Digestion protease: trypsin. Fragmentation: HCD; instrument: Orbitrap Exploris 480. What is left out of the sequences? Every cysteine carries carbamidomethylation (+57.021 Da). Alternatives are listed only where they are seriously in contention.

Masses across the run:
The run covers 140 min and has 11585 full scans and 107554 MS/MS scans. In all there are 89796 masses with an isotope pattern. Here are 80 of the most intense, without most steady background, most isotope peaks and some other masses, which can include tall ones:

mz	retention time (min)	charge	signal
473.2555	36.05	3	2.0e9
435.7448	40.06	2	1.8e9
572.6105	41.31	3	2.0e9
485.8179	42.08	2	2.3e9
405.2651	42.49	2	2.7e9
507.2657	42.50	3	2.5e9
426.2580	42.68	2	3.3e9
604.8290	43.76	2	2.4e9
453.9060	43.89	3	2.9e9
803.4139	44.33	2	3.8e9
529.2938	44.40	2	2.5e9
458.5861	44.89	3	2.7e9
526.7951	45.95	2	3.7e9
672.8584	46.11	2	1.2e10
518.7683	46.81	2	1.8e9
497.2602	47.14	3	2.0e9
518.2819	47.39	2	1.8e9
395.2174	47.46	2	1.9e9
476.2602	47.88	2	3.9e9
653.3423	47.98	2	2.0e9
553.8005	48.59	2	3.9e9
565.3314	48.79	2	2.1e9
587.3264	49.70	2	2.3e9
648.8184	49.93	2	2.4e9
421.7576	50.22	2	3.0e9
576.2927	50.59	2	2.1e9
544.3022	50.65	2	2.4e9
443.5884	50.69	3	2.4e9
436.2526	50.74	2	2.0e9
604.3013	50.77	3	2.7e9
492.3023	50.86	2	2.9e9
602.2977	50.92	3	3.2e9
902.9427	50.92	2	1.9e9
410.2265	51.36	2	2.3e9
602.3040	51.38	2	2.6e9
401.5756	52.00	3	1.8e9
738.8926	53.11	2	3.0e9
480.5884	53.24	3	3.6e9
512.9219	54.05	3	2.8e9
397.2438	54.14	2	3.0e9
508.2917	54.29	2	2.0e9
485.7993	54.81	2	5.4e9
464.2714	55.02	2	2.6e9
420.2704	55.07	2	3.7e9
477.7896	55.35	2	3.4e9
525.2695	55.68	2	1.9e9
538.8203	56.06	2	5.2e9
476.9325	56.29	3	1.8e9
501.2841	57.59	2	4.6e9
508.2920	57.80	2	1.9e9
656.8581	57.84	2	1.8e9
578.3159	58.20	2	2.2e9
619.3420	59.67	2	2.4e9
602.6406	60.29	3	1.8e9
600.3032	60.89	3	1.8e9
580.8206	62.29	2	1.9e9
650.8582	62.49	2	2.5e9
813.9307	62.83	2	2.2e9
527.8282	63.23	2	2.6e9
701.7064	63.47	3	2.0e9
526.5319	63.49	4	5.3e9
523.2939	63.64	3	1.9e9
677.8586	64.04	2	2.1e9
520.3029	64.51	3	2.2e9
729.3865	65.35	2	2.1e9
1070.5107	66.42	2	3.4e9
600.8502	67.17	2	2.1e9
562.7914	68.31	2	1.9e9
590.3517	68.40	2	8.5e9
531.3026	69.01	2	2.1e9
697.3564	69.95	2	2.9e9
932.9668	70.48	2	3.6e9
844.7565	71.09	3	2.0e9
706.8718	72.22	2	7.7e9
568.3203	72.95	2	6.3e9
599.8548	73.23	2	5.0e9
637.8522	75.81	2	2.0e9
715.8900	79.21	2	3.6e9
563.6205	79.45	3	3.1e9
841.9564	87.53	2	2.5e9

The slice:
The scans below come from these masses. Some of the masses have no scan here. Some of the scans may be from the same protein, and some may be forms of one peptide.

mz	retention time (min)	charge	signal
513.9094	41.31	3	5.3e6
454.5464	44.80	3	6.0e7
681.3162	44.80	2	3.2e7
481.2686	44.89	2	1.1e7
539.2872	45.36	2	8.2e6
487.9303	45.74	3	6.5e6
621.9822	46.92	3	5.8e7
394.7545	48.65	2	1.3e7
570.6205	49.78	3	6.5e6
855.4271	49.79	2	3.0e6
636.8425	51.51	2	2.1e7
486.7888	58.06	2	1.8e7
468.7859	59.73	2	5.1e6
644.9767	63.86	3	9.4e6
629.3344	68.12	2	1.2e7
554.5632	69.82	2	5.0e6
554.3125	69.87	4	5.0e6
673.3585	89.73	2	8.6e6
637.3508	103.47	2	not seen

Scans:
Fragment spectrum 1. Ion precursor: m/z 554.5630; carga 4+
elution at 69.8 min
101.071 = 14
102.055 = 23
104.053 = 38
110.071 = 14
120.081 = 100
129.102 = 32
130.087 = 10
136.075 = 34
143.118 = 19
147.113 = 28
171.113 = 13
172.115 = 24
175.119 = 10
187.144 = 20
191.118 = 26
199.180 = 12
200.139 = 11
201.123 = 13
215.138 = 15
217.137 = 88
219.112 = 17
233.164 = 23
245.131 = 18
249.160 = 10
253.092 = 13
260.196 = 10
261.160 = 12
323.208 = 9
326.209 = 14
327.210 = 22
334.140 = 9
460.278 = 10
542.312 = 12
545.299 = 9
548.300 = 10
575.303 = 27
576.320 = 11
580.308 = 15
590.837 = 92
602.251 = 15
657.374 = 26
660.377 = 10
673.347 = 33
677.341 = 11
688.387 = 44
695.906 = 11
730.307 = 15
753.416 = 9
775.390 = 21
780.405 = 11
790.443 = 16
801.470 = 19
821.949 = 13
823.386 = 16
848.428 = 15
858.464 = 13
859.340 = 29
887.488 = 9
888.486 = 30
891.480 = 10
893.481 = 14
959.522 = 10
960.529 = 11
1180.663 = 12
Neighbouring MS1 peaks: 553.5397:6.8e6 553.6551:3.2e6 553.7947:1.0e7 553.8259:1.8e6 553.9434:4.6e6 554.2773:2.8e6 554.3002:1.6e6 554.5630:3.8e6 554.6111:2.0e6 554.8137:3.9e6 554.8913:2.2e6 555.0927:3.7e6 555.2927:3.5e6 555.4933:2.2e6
Ion assignments: 147.113 is y(1) +K; 260.196 is y(2) +I; 858.464 is y(8); 542.312 is y(10)++ +PK; 1180.663 is y(11) +P; 590.837 is y(11)++; 695.906 is y(13)++ +PI; 753.416 is y(14)++ +D; 821.949 is y(15)++ +H; 548.300 is y(15)+++; 657.374 is y(18)+++ +LTI; 245.131 is b(2) +MI; 129.102 is y(1)-H2O; 130.087 is y(1)-NH3; 217.137 is a(2); 323.208 is int PPK; 101.071 is Q immonium; 102.055 is E immonium; 104.053 is M immonium; 110.071 is H immonium
Candidate sequences:
* MILTIHDPIPPKGQGIENIK picked at isotope +1 (confidence 90%)
Source protein: 1-acyl-sn-glycerol-3-phosphate acyltransferase (HMPREF2531_00883, A0A139LSF5, Bacteroides intestinalis)

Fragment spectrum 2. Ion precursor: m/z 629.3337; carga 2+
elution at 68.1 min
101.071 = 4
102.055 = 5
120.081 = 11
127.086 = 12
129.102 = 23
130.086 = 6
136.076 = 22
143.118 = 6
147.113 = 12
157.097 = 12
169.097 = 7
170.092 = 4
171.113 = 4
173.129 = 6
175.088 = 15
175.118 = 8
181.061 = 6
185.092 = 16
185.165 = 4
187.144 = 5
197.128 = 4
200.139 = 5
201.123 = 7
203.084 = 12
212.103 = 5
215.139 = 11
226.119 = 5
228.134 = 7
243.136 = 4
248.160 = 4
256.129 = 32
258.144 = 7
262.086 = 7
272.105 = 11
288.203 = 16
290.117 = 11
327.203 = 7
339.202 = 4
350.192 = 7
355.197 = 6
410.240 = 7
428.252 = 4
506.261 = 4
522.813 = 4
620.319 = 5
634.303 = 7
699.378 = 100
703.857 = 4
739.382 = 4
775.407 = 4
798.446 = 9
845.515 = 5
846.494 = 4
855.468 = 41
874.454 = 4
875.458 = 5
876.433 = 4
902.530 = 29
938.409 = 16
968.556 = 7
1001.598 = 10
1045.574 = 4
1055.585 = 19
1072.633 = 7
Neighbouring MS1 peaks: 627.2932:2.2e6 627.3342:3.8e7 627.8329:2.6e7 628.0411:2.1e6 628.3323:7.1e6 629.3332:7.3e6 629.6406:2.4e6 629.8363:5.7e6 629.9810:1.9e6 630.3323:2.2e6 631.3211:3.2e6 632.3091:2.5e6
Ion assignments: 175.118 is y(1) +R; 288.203 is y(2) +L; 699.378 is y(6); 350.192 is y(6)++; 798.446 is y(7) +V; 855.468 is y(8) +G; 968.556 is y(9) +L; 1055.585 is y(10) +S; 203.084 is b(2) +AM; 290.117 is b(3) +S; 272.105 is b(3)-H2O; 175.088 is a(2); 258.144 is int SLG; 101.071 is Q immonium
Candidate sequences:
* AMSLGVPQADLR (confidence 99%)
Source protein: TPR repeat-containing protein YrrB (yrrB_2, A0A6N2VGC9, Bacteroides intestinalis)

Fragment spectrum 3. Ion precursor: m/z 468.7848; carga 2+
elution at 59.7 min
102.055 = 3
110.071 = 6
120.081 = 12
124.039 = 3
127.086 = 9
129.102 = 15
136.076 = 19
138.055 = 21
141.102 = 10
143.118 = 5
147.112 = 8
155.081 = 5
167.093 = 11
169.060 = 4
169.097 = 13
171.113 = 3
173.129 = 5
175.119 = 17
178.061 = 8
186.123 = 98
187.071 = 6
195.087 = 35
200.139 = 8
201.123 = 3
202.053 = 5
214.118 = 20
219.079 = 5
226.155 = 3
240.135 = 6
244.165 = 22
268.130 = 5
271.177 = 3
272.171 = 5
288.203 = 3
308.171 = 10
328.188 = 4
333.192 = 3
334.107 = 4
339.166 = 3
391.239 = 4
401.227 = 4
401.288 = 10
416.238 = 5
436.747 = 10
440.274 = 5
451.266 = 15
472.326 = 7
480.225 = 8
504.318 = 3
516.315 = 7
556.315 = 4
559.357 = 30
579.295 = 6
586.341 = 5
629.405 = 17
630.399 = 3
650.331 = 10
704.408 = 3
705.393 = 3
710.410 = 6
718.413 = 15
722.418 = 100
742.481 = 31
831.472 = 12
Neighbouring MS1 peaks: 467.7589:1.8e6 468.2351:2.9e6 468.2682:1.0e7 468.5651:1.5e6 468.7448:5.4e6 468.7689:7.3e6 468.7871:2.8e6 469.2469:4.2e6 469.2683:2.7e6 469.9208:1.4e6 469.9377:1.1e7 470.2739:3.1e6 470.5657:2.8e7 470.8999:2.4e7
Ion assignments: 175.119 is y(1) +R; 288.203 is y(2) +I; 401.288 is y(3) +L; 516.315 is y(4) +D; 742.481 is y(6) +LI; 440.274 is y(7)++ +H; 195.087 is b(2) +GH; 308.171 is b(3) +L; 271.177 is y(2)-NH3; 167.093 is a(2); 110.071 is H immonium
Candidate sequences:
* GHLIDLIR (confidence 90%)
* GHIIDLIR (confidence 10%)
Source protein: Mannonate dehydratase (uxuA, A0A3E4IM21, Bacteroides intestinalis)

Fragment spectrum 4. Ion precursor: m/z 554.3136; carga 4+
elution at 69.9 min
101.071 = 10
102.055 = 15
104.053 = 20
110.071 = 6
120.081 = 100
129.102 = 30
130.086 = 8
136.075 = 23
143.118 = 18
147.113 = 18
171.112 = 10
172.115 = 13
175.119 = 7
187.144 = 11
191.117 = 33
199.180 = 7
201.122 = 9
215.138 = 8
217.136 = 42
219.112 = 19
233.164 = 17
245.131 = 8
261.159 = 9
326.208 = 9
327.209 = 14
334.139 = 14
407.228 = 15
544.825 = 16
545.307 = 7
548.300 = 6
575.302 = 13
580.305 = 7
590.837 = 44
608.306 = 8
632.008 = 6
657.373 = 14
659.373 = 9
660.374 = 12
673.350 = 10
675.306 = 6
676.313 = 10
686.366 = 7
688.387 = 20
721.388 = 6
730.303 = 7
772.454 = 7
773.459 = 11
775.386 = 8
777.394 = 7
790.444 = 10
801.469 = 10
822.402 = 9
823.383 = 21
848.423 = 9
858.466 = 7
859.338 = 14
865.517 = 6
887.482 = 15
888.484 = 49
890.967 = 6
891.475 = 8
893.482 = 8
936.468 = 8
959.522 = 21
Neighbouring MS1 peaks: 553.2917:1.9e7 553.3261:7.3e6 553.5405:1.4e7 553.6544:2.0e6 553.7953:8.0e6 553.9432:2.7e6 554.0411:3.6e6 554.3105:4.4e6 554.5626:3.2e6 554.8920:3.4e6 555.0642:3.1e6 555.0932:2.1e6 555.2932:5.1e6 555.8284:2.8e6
Ion assignments: 147.113 is y(1) +K; 858.466 is y(8); 590.837 is y(11)++ +PPK; 548.300 is y(15)+++; 657.373 is y(18)+++ +LTI; 245.131 is b(2) +MI; 129.102 is y(1)-H2O; 130.086 is y(1)-NH3; 217.136 is a(2); 101.071 is Q immonium; 102.055 is E immonium; 104.053 is M immonium; 110.071 is H immonium
Candidate sequences:
* MILTIHDPIPPKGQGIENIK (confidence 90%)
Source protein: 1-acyl-sn-glycerol-3-phosphate acyltransferase (HMPREF2531_00883, A0A139LSF5, Bacteroides intestinalis)
Likely co-fragmented peptide: FADLQEALAK, charge 2, m/z 553.29; its peaks: 219.112 is b(2); 334.139 is b(3); 659.373 is y(6); 772.454 is y(7); 887.482 is y(8)

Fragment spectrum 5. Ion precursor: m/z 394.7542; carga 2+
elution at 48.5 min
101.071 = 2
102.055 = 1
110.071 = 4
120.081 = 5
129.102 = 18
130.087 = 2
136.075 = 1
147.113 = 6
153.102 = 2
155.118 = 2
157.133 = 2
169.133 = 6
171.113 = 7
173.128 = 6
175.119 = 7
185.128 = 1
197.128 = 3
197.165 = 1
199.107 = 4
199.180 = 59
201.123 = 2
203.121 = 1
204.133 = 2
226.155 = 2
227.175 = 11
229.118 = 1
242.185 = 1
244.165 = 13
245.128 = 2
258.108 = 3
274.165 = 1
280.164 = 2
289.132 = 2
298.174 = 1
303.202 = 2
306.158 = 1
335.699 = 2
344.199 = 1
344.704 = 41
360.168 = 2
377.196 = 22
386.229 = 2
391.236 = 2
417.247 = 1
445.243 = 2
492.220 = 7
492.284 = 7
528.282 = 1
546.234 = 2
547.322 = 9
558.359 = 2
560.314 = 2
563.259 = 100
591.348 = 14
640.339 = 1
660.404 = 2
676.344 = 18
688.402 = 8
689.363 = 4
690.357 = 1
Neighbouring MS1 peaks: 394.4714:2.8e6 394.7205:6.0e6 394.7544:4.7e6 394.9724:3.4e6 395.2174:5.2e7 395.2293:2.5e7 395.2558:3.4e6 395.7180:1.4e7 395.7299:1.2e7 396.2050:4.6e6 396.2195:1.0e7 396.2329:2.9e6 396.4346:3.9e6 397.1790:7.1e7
Ion assignments: 147.113 is y(1) +K; 204.133 is y(2) +G; 303.202 is y(3) +V; 547.322 is y(5) +PF; 274.165 is y(5)++; 660.404 is y(6) +I; 242.185 is b(2) +KI; 129.102 is y(1)-H2O; 130.087 is y(1)-NH3; 120.081 is F immonium
Candidate sequences:
* KIPFVGK (confidence 45%)
* KLPFVGK (confidence 45%)
Source protein: 1-acyl-sn-glycerol-3-phosphate acyltransferase (HMPREF2531_00883, A0A139LSF5, Bacteroides intestinalis)
Likely co-fragmented peptide: TPVTFPK, charge 2, m/z 395.23; its peaks: 199.107 is b(2); 244.165 is y(2); 298.174 is b(3); 391.236 is y(3); 492.284 is y(4); 591.348 is y(5); 688.402 is y(6)

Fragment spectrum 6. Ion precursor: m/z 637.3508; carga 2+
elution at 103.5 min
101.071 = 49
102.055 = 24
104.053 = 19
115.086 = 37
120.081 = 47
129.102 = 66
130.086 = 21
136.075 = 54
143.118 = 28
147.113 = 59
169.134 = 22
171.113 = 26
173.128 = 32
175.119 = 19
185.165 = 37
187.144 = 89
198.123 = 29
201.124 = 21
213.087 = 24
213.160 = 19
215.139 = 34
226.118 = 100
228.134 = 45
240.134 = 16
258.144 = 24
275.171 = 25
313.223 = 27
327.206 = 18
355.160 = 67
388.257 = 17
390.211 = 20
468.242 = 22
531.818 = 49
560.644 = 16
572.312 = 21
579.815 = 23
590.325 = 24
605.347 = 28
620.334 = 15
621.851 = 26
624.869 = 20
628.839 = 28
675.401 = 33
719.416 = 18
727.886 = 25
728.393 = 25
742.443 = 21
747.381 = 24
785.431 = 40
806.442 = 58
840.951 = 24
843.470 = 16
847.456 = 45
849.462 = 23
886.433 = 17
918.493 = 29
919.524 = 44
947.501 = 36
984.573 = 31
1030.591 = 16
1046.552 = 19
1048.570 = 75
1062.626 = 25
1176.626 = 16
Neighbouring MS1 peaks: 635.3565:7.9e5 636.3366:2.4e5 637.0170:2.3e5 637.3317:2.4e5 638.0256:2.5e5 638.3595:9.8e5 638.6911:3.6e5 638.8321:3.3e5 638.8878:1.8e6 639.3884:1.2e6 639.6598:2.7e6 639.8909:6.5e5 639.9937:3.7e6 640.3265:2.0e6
Ion assignments: nothing assigned
Candidate sequences: unidentified

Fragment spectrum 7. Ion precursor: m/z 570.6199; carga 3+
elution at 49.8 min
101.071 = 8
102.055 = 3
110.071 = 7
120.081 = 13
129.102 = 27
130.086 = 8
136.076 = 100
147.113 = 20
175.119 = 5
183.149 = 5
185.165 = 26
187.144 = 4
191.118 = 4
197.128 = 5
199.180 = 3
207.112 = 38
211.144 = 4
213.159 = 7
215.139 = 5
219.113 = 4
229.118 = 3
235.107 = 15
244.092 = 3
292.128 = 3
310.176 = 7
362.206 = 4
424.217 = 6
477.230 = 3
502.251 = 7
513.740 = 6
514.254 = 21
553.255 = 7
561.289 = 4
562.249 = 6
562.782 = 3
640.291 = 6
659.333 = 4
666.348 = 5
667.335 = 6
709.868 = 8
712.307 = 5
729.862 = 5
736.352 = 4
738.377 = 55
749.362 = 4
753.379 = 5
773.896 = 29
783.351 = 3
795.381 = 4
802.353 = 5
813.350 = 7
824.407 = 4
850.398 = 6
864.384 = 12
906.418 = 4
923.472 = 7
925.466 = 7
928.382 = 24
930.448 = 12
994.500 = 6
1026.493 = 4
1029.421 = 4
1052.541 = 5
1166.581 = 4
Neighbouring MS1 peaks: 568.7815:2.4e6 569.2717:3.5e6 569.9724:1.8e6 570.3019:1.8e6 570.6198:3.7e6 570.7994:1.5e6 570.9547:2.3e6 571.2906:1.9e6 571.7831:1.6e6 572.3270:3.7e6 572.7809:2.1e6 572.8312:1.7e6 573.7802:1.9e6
Ion assignments: 147.113 is y(1) +K; 310.176 is y(2) +Y; 424.217 is y(3) +N; 553.255 is y(4) +E; 666.348 is y(5) +I; 709.868 is y(11)++; 738.377 is y(12)++ +G; 773.896 is y(13)++ +A; 235.107 is b(2) +YA; 292.128 is b(3) +G; 129.102 is y(1)-H2O; 130.086 is y(1)-NH3; 729.862 is y(12)-NH3++; 1026.493 is b(9)-H2O; 207.112 is a(2); 244.092 is int EN; 101.071 is Q immonium; 102.055 is E immonium; 136.076 is Y immonium
Candidate sequences:
* YAGPEREQLIENYK (confidence 99%)
Source protein: Mannonate dehydratase (uxuA, A0A3E4IM21, Bacteroides intestinalis)

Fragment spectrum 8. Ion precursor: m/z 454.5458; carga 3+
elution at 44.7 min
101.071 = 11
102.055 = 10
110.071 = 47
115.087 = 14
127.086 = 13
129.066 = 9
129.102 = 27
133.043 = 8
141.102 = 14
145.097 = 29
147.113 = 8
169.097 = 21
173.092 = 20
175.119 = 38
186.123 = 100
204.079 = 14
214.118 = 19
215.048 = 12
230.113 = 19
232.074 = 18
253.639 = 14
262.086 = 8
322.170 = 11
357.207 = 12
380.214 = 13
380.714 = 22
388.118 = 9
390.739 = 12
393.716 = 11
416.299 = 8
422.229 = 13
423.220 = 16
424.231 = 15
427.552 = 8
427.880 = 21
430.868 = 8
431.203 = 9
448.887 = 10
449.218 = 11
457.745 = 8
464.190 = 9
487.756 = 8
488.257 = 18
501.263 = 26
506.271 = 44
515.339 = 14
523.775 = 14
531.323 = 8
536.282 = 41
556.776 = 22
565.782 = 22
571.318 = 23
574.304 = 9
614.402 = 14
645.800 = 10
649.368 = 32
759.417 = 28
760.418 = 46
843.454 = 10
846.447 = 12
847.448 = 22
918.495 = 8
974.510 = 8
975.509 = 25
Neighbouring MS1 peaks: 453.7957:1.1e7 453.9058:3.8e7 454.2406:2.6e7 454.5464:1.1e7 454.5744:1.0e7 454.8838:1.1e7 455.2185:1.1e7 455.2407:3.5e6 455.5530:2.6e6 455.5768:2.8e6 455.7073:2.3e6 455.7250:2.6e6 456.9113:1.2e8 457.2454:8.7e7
Ion assignments: 175.119 is y(1) +R; 536.282 is y(4) +FVD; 649.368 is y(5) +I; 393.716 is y(6)++ +H; 843.454 is y(7) +G; 422.229 is y(7)++; 457.745 is y(8)++ +A; 501.263 is y(9)++ +S; 565.782 is y(10)++ +E; 645.800 is y(11)++ +C; 430.868 is y(11)+++; 232.074 is b(2) +AC; 556.776 is y(10)-H2O++; 204.079 is a(2); 102.055 is E immonium; 110.071 is H immonium; 133.043 is C(cam) immonium; 431.203 is y(11)+++ M+1
Candidate sequences:
* ACESAGHIFVDR (confidence 99%)
Source protein: 1-acyl-sn-glycerol-3-phosphate acyltransferase (HMPREF2531_00883, A0A139LSF5, Bacteroides intestinalis)
Likely co-fragmented peptide: NVTAGASPMDIKR, charge 3, m/z 453.91; its peaks: 214.118 is b(2); 416.299 is y(3); 531.323 is y(4); 759.417 is y(6); 846.447 is y(7); 974.510 is y(9)

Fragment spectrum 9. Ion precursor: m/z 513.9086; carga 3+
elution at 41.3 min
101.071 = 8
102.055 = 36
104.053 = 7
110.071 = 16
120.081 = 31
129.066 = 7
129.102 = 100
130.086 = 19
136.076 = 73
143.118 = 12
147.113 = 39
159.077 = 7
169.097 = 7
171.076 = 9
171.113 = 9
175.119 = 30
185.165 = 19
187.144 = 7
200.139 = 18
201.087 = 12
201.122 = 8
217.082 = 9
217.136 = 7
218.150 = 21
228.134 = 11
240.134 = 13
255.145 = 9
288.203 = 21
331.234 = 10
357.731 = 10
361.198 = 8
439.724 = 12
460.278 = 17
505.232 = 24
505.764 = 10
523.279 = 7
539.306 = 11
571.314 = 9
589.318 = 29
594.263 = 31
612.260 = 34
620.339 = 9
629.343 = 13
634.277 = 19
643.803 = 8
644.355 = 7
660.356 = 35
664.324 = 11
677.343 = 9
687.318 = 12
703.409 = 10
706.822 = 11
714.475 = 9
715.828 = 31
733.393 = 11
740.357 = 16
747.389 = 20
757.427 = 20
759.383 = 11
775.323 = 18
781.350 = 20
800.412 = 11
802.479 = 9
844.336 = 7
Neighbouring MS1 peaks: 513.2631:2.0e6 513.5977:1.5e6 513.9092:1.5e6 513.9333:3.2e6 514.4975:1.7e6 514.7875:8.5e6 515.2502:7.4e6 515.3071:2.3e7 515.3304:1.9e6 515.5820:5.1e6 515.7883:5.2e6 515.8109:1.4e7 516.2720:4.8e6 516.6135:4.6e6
Ion assignments: 147.113 is y(1) +K; 218.150 is y(2) +A; 331.234 is y(3) +L; 460.278 is y(4) +E; 589.318 is y(5) +E; 660.356 is y(6) +A; 747.389 is y(7) +S; 129.102 is y(1)-H2O; 130.086 is y(1)-NH3; 200.139 is y(2)-H2O; 201.122 is y(2)-NH3; 571.314 is y(5)-H2O; 612.260 is b(6)-H2O; 775.323 is b(7)-H2O; 102.055 is a(1); 159.077 is a(2); 136.076 is Y immonium
Candidate sequences:
* EGAEKDYSAEELAK (confidence 99%)
Source protein: Mannonate dehydratase (uxuA, A0A3E4IM21, Bacteroides intestinalis)

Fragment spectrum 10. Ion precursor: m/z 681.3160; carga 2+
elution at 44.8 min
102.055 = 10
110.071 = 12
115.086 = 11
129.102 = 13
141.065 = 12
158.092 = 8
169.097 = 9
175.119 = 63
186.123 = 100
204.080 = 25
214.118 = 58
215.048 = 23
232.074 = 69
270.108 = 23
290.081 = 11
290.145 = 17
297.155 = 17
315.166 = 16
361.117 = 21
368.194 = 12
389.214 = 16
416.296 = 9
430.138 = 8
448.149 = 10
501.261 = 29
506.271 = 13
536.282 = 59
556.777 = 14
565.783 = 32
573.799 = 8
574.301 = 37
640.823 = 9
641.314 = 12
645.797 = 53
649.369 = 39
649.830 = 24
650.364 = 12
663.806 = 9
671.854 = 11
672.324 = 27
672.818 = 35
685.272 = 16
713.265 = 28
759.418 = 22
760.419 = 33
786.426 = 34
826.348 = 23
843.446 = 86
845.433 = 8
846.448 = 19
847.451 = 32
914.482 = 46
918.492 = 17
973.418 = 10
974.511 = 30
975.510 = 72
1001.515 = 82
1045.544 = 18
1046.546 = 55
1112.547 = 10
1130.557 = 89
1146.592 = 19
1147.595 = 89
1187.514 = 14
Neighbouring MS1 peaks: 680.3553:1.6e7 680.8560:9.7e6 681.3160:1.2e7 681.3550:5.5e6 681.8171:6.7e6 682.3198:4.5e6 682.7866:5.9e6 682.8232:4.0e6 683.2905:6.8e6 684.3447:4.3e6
The same neutral mass as scan 8, at another charge and at about the same time. Recurring here: scan 8's b(2), y(1), y(4), y(5), y(7), y(9)++, y(10)++ and y(11)++.
Ion assignments: 175.119 is y(1) +R; 290.145 is y(2) +D; 389.214 is y(3) +V; 536.282 is y(4) +F; 649.369 is y(5) +I; 786.426 is y(6) +H; 843.446 is y(7) +G; 914.482 is y(8) +A; 1001.515 is y(9) +S; 501.261 is y(9)++; 1130.557 is y(10) +E; 565.783 is y(10)++; 645.797 is y(11)++ +C; 232.074 is b(2) +AC; 361.117 is b(3) +E; 448.149 is b(4) +S; 713.265 is b(7) +AGH; 826.348 is b(8) +I; 973.418 is b(9) +F; 1187.514 is b(11) +VD; 158.092 is y(1)-NH3; 1112.547 is y(10)-H2O; 556.777 is y(10)-H2O++; 430.138 is b(4)-H2O; 204.080 is a(2); 685.272 is a(7); 290.081 is int CE; 102.055 is E immonium; 110.071 is H immonium
Candidate sequences:
* ACESAGHIFVDR (confidence 99%)
Source protein: 1-acyl-sn-glycerol-3-phosphate acyltransferase (HMPREF2531_00883, A0A139LSF5, Bacteroides intestinalis)
Likely co-fragmented peptide: NVTAGASPMDIKR, charge 2, m/z 680.35; its peaks: 214.118 is b(2); 315.166 is b(3); 416.296 is y(3); 759.418 is y(6); 846.448 is y(7); 974.511 is y(9); 1045.544 is y(10); 1146.592 is y(11)

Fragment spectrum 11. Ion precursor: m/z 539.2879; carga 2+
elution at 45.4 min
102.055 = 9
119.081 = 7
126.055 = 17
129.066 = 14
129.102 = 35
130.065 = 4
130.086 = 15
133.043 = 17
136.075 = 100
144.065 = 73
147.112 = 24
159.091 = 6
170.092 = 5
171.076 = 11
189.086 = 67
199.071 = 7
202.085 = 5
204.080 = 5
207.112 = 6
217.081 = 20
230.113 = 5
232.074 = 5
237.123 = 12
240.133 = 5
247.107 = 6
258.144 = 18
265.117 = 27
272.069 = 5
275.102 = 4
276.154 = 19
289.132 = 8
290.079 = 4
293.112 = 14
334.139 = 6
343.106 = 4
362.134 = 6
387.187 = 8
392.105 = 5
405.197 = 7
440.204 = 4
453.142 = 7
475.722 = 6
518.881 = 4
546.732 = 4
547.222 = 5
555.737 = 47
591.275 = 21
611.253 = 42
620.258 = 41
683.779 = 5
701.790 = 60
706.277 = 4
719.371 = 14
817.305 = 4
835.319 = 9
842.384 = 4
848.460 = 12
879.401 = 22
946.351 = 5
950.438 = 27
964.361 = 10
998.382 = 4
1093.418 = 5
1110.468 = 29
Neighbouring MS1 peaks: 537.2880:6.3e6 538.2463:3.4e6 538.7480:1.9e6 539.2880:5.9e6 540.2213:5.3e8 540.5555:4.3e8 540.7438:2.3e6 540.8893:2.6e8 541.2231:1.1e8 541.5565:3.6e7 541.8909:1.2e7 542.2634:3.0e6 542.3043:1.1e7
Ion assignments: 147.112 is y(1) +K; 848.460 is y(8); 230.113 is b(2) +TQ; 129.102 is y(1)-H2O; 130.086 is y(1)-NH3
Candidate sequences:
* TQGFVNGNIK (confidence 60%)
* something unlisted (confidence 40%)
Source protein: Mannonate dehydratase (uxuA, A0A3E4IM21, Bacteroides intestinalis), if the peptide is right
Likely co-fragmented peptide: DTYECACKWEEK, charge 3, m/z 540.22; its peaks: 217.081 is b(2); 276.154 is y(2); 405.197 is y(3); 591.275 is y(4); 719.371 is y(5); 879.401 is y(6); 950.438 is y(7); 1110.468 is y(8)

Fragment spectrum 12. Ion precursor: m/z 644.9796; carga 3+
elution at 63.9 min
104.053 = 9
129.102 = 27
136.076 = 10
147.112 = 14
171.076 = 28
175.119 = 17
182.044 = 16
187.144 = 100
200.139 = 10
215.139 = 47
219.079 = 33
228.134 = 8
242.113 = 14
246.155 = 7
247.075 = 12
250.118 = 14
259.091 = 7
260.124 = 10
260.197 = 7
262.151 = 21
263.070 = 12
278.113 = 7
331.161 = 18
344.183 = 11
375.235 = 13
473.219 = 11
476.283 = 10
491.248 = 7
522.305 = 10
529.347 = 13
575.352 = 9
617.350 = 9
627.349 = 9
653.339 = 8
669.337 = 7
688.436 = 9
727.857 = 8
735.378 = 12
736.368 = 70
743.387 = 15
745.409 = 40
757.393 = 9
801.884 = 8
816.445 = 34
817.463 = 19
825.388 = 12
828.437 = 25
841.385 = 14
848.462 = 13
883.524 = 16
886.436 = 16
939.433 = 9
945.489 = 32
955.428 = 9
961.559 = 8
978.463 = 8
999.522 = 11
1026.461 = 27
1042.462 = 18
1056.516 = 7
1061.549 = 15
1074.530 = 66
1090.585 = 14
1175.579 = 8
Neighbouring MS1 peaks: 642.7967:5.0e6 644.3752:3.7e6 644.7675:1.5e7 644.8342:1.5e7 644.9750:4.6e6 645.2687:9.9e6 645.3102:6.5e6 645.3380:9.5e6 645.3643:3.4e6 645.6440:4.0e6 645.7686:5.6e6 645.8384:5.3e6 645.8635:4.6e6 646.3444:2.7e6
Ion assignments: 175.119 is y(1) +R; 757.393 is y(7); 886.436 is y(8) +E; 999.522 is y(9) +I; 736.368 is y(14)++; 801.884 is y(15)++ +M; 260.124 is b(3) +STA; 331.161 is b(4) +A; 653.339 is y(6)-NH3; 727.857 is y(14)-NH3++; 171.076 is b(2)-H2O; 242.113 is b(3)-H2O; 104.053 is M immonium
Candidate sequences:
* STAAMPGGNFIESSHLTGR (confidence 90%)
Source protein: Mannonate dehydratase (uxuA, A0A3E4IM21, Bacteroides intestinalis)
Likely co-fragmented peptide: TLEEAGAEVELK, charge 2, m/z 644.83; its peaks: 147.112 is y(1); 215.139 is b(2); 260.197 is y(2); 344.183 is b(3); 617.350 is y(5); 745.409 is y(7); 816.445 is y(8); 945.489 is y(9); 1074.530 is y(10)

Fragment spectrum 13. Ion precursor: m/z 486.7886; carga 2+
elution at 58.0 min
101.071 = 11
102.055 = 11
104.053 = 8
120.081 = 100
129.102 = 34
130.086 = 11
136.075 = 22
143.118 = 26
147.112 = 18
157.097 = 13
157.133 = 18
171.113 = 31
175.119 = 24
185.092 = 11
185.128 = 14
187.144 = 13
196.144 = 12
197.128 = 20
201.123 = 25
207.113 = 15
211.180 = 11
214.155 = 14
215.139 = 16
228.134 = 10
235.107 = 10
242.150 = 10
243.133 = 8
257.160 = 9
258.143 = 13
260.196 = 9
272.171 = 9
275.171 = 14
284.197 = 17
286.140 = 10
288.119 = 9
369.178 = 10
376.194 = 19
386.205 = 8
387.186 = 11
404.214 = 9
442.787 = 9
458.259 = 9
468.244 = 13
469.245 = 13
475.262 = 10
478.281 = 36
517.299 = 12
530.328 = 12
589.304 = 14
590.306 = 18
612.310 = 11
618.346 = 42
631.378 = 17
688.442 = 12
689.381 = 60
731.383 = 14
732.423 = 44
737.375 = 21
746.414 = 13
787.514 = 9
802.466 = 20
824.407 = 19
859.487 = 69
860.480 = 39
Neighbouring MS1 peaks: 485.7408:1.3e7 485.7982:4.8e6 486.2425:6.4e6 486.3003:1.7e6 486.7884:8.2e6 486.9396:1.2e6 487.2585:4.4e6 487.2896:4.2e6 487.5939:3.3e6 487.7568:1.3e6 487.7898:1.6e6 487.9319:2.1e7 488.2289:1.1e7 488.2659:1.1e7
Ion assignments: 147.112 is y(1) +K; 275.171 is y(2) +Q; 404.214 is y(3) +E; 517.299 is y(4) +L; 618.346 is y(5) +T; 689.381 is y(6) +A; 802.466 is y(7) +L; 859.487 is y(8) +G; 171.113 is b(2) +LG; 284.197 is b(3) +L; 129.102 is y(1)-H2O; 130.086 is y(1)-NH3; 257.160 is y(2)-H2O; 258.143 is y(2)-NH3; 386.205 is y(3)-H2O; 387.186 is y(3)-NH3; 143.118 is a(2); 478.281 is p-NH3++; 242.150 is int GLA; 101.071 is Q immonium; 102.055 is E immonium
Candidate sequences:
* LGLATLEQK (confidence 99%)
Source protein: TPR repeat-containing protein YrrB (yrrB_2, A0A6N2VGC9, Bacteroides intestinalis)

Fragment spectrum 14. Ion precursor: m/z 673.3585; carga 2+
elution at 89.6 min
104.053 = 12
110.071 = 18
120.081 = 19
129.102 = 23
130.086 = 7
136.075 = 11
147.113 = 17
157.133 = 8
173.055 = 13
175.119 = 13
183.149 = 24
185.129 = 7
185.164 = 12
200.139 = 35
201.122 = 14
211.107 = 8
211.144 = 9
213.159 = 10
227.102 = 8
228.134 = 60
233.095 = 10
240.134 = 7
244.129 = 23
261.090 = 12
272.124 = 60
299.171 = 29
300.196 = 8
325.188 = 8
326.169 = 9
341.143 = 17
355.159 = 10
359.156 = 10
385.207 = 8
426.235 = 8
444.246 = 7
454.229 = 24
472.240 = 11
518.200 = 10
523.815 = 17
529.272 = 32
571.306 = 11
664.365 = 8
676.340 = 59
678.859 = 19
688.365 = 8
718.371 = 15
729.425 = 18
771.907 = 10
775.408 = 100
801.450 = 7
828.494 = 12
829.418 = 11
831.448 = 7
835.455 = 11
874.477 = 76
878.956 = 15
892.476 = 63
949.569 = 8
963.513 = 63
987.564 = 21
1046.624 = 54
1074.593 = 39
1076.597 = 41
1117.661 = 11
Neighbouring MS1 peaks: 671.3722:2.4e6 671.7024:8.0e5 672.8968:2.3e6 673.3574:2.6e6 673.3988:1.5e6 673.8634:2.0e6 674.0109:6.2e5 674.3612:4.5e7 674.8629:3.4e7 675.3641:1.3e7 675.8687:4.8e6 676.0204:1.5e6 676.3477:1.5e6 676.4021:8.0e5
Ion assignments: 175.119 is y(1) +R; 529.272 is y(5); 676.340 is y(6) +F; 775.408 is y(7) +V; 874.477 is y(8) +V; 987.564 is y(9) +L; 1074.593 is y(10) +S; 173.055 is b(2) +DG; 272.124 is b(3) +V; 359.156 is b(4) +S; 472.240 is b(5) +L; 571.306 is b(6) +V; 341.143 is b(4)-H2O; 454.229 is b(5)-H2O; 244.129 is a(3); 444.246 is a(5); 185.164 is int LV-CO; 201.122 is int SL; 213.159 is int LV; 227.102 is int PE; 355.159 is int PEGA; 120.081 is F immonium
Candidate sequences:
* DGVSLVVFPEGAR (confidence 99%)
Source protein: 1-acyl-sn-glycerol-3-phosphate acyltransferase (HMPREF2531_00883, A0A139LSF5, Bacteroides intestinalis)
Likely co-fragmented peptide: NLAPSGVTFVIVK, charge 2, m/z 672.90; its peaks: 147.113 is y(1); 228.134 is b(2); 299.171 is b(3); 949.569 is y(9); 1046.624 is y(10); 1117.661 is y(11)

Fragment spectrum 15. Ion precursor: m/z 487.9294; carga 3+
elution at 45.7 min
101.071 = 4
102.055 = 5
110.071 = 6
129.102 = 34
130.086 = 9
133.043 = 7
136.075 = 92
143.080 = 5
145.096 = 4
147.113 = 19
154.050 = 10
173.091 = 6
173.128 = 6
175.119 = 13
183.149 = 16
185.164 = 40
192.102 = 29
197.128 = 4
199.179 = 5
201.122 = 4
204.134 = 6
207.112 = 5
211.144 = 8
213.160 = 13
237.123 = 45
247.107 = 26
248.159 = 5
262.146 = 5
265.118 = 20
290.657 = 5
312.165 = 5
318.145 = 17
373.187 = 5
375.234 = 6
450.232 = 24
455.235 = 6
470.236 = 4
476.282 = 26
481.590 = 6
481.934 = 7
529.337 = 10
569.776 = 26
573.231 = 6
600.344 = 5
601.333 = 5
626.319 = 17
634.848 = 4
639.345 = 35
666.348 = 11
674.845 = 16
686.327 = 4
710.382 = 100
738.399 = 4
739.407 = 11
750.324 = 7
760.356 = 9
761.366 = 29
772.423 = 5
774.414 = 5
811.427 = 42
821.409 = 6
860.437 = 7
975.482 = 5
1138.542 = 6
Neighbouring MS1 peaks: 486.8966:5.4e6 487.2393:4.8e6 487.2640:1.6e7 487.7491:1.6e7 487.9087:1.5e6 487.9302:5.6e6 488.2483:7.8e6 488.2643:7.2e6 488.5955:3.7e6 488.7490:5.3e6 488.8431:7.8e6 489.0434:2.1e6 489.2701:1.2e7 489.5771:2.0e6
Ion assignments: 147.113 is y(1) +K; 975.482 is y(8); 1138.542 is y(9) +Y; 569.776 is y(9)++; 626.319 is y(10)++ +I; 674.845 is y(11)++ +P; 450.232 is y(11)+++; 211.144 is b(2) +IP; 129.102 is y(1)-H2O; 130.086 is y(1)-NH3; 183.149 is a(2); 102.055 is E immonium; 136.075 is Y immonium
Candidate sequences:
* IPIYSENRDNIK (confidence 90%)
Source protein: Gliding motility-associated protein GldE (gldE, A0A4Q5HDN9, Bacteroides intestinalis)

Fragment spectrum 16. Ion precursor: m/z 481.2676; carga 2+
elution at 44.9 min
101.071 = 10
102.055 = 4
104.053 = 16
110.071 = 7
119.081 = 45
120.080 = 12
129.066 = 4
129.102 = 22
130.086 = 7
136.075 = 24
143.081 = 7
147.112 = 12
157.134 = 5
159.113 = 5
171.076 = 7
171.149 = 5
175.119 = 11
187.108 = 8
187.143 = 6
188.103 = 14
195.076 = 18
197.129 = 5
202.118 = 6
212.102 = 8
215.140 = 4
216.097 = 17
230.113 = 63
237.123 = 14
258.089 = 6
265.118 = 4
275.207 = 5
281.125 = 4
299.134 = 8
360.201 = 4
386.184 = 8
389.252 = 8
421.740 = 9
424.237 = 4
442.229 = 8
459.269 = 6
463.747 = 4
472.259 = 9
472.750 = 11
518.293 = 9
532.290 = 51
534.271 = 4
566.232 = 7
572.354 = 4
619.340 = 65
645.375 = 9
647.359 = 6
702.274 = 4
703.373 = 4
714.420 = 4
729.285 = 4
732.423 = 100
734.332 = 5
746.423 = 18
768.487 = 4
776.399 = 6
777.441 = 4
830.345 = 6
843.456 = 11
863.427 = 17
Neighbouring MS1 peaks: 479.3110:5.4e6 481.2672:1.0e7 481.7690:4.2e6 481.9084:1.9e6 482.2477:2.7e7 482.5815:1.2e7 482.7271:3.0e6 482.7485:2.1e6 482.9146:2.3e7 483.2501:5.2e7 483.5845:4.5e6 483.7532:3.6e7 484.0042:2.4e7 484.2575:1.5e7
Ion assignments: 175.119 is y(1) +R; 389.252 is y(3) +TL; 518.293 is y(4) +E; 619.340 is y(5) +T; 732.423 is y(6) +I; 230.113 is b(2) +TQ; 714.420 is y(6)-H2O; 843.456 is y(7)-NH3; 421.740 is y(7)-H2O++; 212.102 is b(2)-H2O; 202.118 is a(2); 472.259 is p-H2O++; 472.750 is p-NH3++; 101.071 is Q immonium; 102.055 is E immonium
Candidate sequences:
* TQITETLR (confidence 99%)
Source protein: DUF5683 domain-containing protein (BILFYP9_03138, A0A6N2WE94, Bacteroides intestinalis)

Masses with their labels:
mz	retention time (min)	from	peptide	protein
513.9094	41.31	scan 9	EGAEKDYSAEELAK	uxuA
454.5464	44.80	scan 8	ACESAGHIFVDR	1-acyl-sn-glycerol-3-phosphate acyltransferase (A0A139LSF5)
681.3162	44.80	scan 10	ACESAGHIFVDR	1-acyl-sn-glycerol-3-phosphate acyltransferase (A0A139LSF5)
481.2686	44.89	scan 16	TQITETLR	DUF5683 domain-containing protein (A0A6N2WE94)
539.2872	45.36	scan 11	TQGFVNGNIK (uncertain)	uxuA, if the peptide is right
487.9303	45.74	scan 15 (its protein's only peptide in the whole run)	IPIYSENRDNIK	gldE (rests on one peptide)
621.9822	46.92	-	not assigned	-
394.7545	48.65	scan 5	KIPFVGK (I or L uncertain)	1-acyl-sn-glycerol-3-phosphate acyltransferase (A0A139LSF5)
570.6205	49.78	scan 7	YAGPEREQLIENYK	uxuA
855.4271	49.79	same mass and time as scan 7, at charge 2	YAGPEREQLIENYK	uxuA
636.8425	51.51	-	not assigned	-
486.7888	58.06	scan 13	LGLATLEQK	TPR repeat-containing protein YrrB (A0A6N2VGC9)
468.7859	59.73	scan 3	GHLIDLIR	uxuA
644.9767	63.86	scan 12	STAAMPGGNFIESSHLTGR	uxuA
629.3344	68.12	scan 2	AMSLGVPQADLR	TPR repeat-containing protein YrrB (A0A6N2VGC9)
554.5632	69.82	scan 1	MILTIHDPIPPKGQGIENIK picked at isotope +1	1-acyl-sn-glycerol-3-phosphate acyltransferase (A0A139LSF5)
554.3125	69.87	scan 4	MILTIHDPIPPKGQGIENIK	1-acyl-sn-glycerol-3-phosphate acyltransferase (A0A139LSF5)
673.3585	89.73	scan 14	DGVSLVVFPEGAR	1-acyl-sn-glycerol-3-phosphate acyltransferase (A0A139LSF5)
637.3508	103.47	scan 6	not assigned	-

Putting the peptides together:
- Scans 1, 4, 5, 8, 10 and 14: 4 peptides of 1-acyl-sn-glycerol-3-phosphate acyltransferase (HMPREF2531_00883, A0A139LSF5, Bacteroides intestinalis). These scans cover residues 107-125, 144-156 and 204-223 of its 250 residues.
- Scans 2 and 13: 2 peptides of TPR repeat-containing protein YrrB (yrrB_2, A0A6N2VGC9, Bacteroides intestinalis). These scans cover residues 166-174 and 256-267 of its 274 residues.
- Scans 3, 7, 9 and 12: 4 peptides of Mannonate dehydratase (uxuA, A0A3E4IM21, Bacteroides intestinalis). These scans cover residues 73-86, 144-157 and 308-334 of its 390 residues. Scan 11 may belong here too.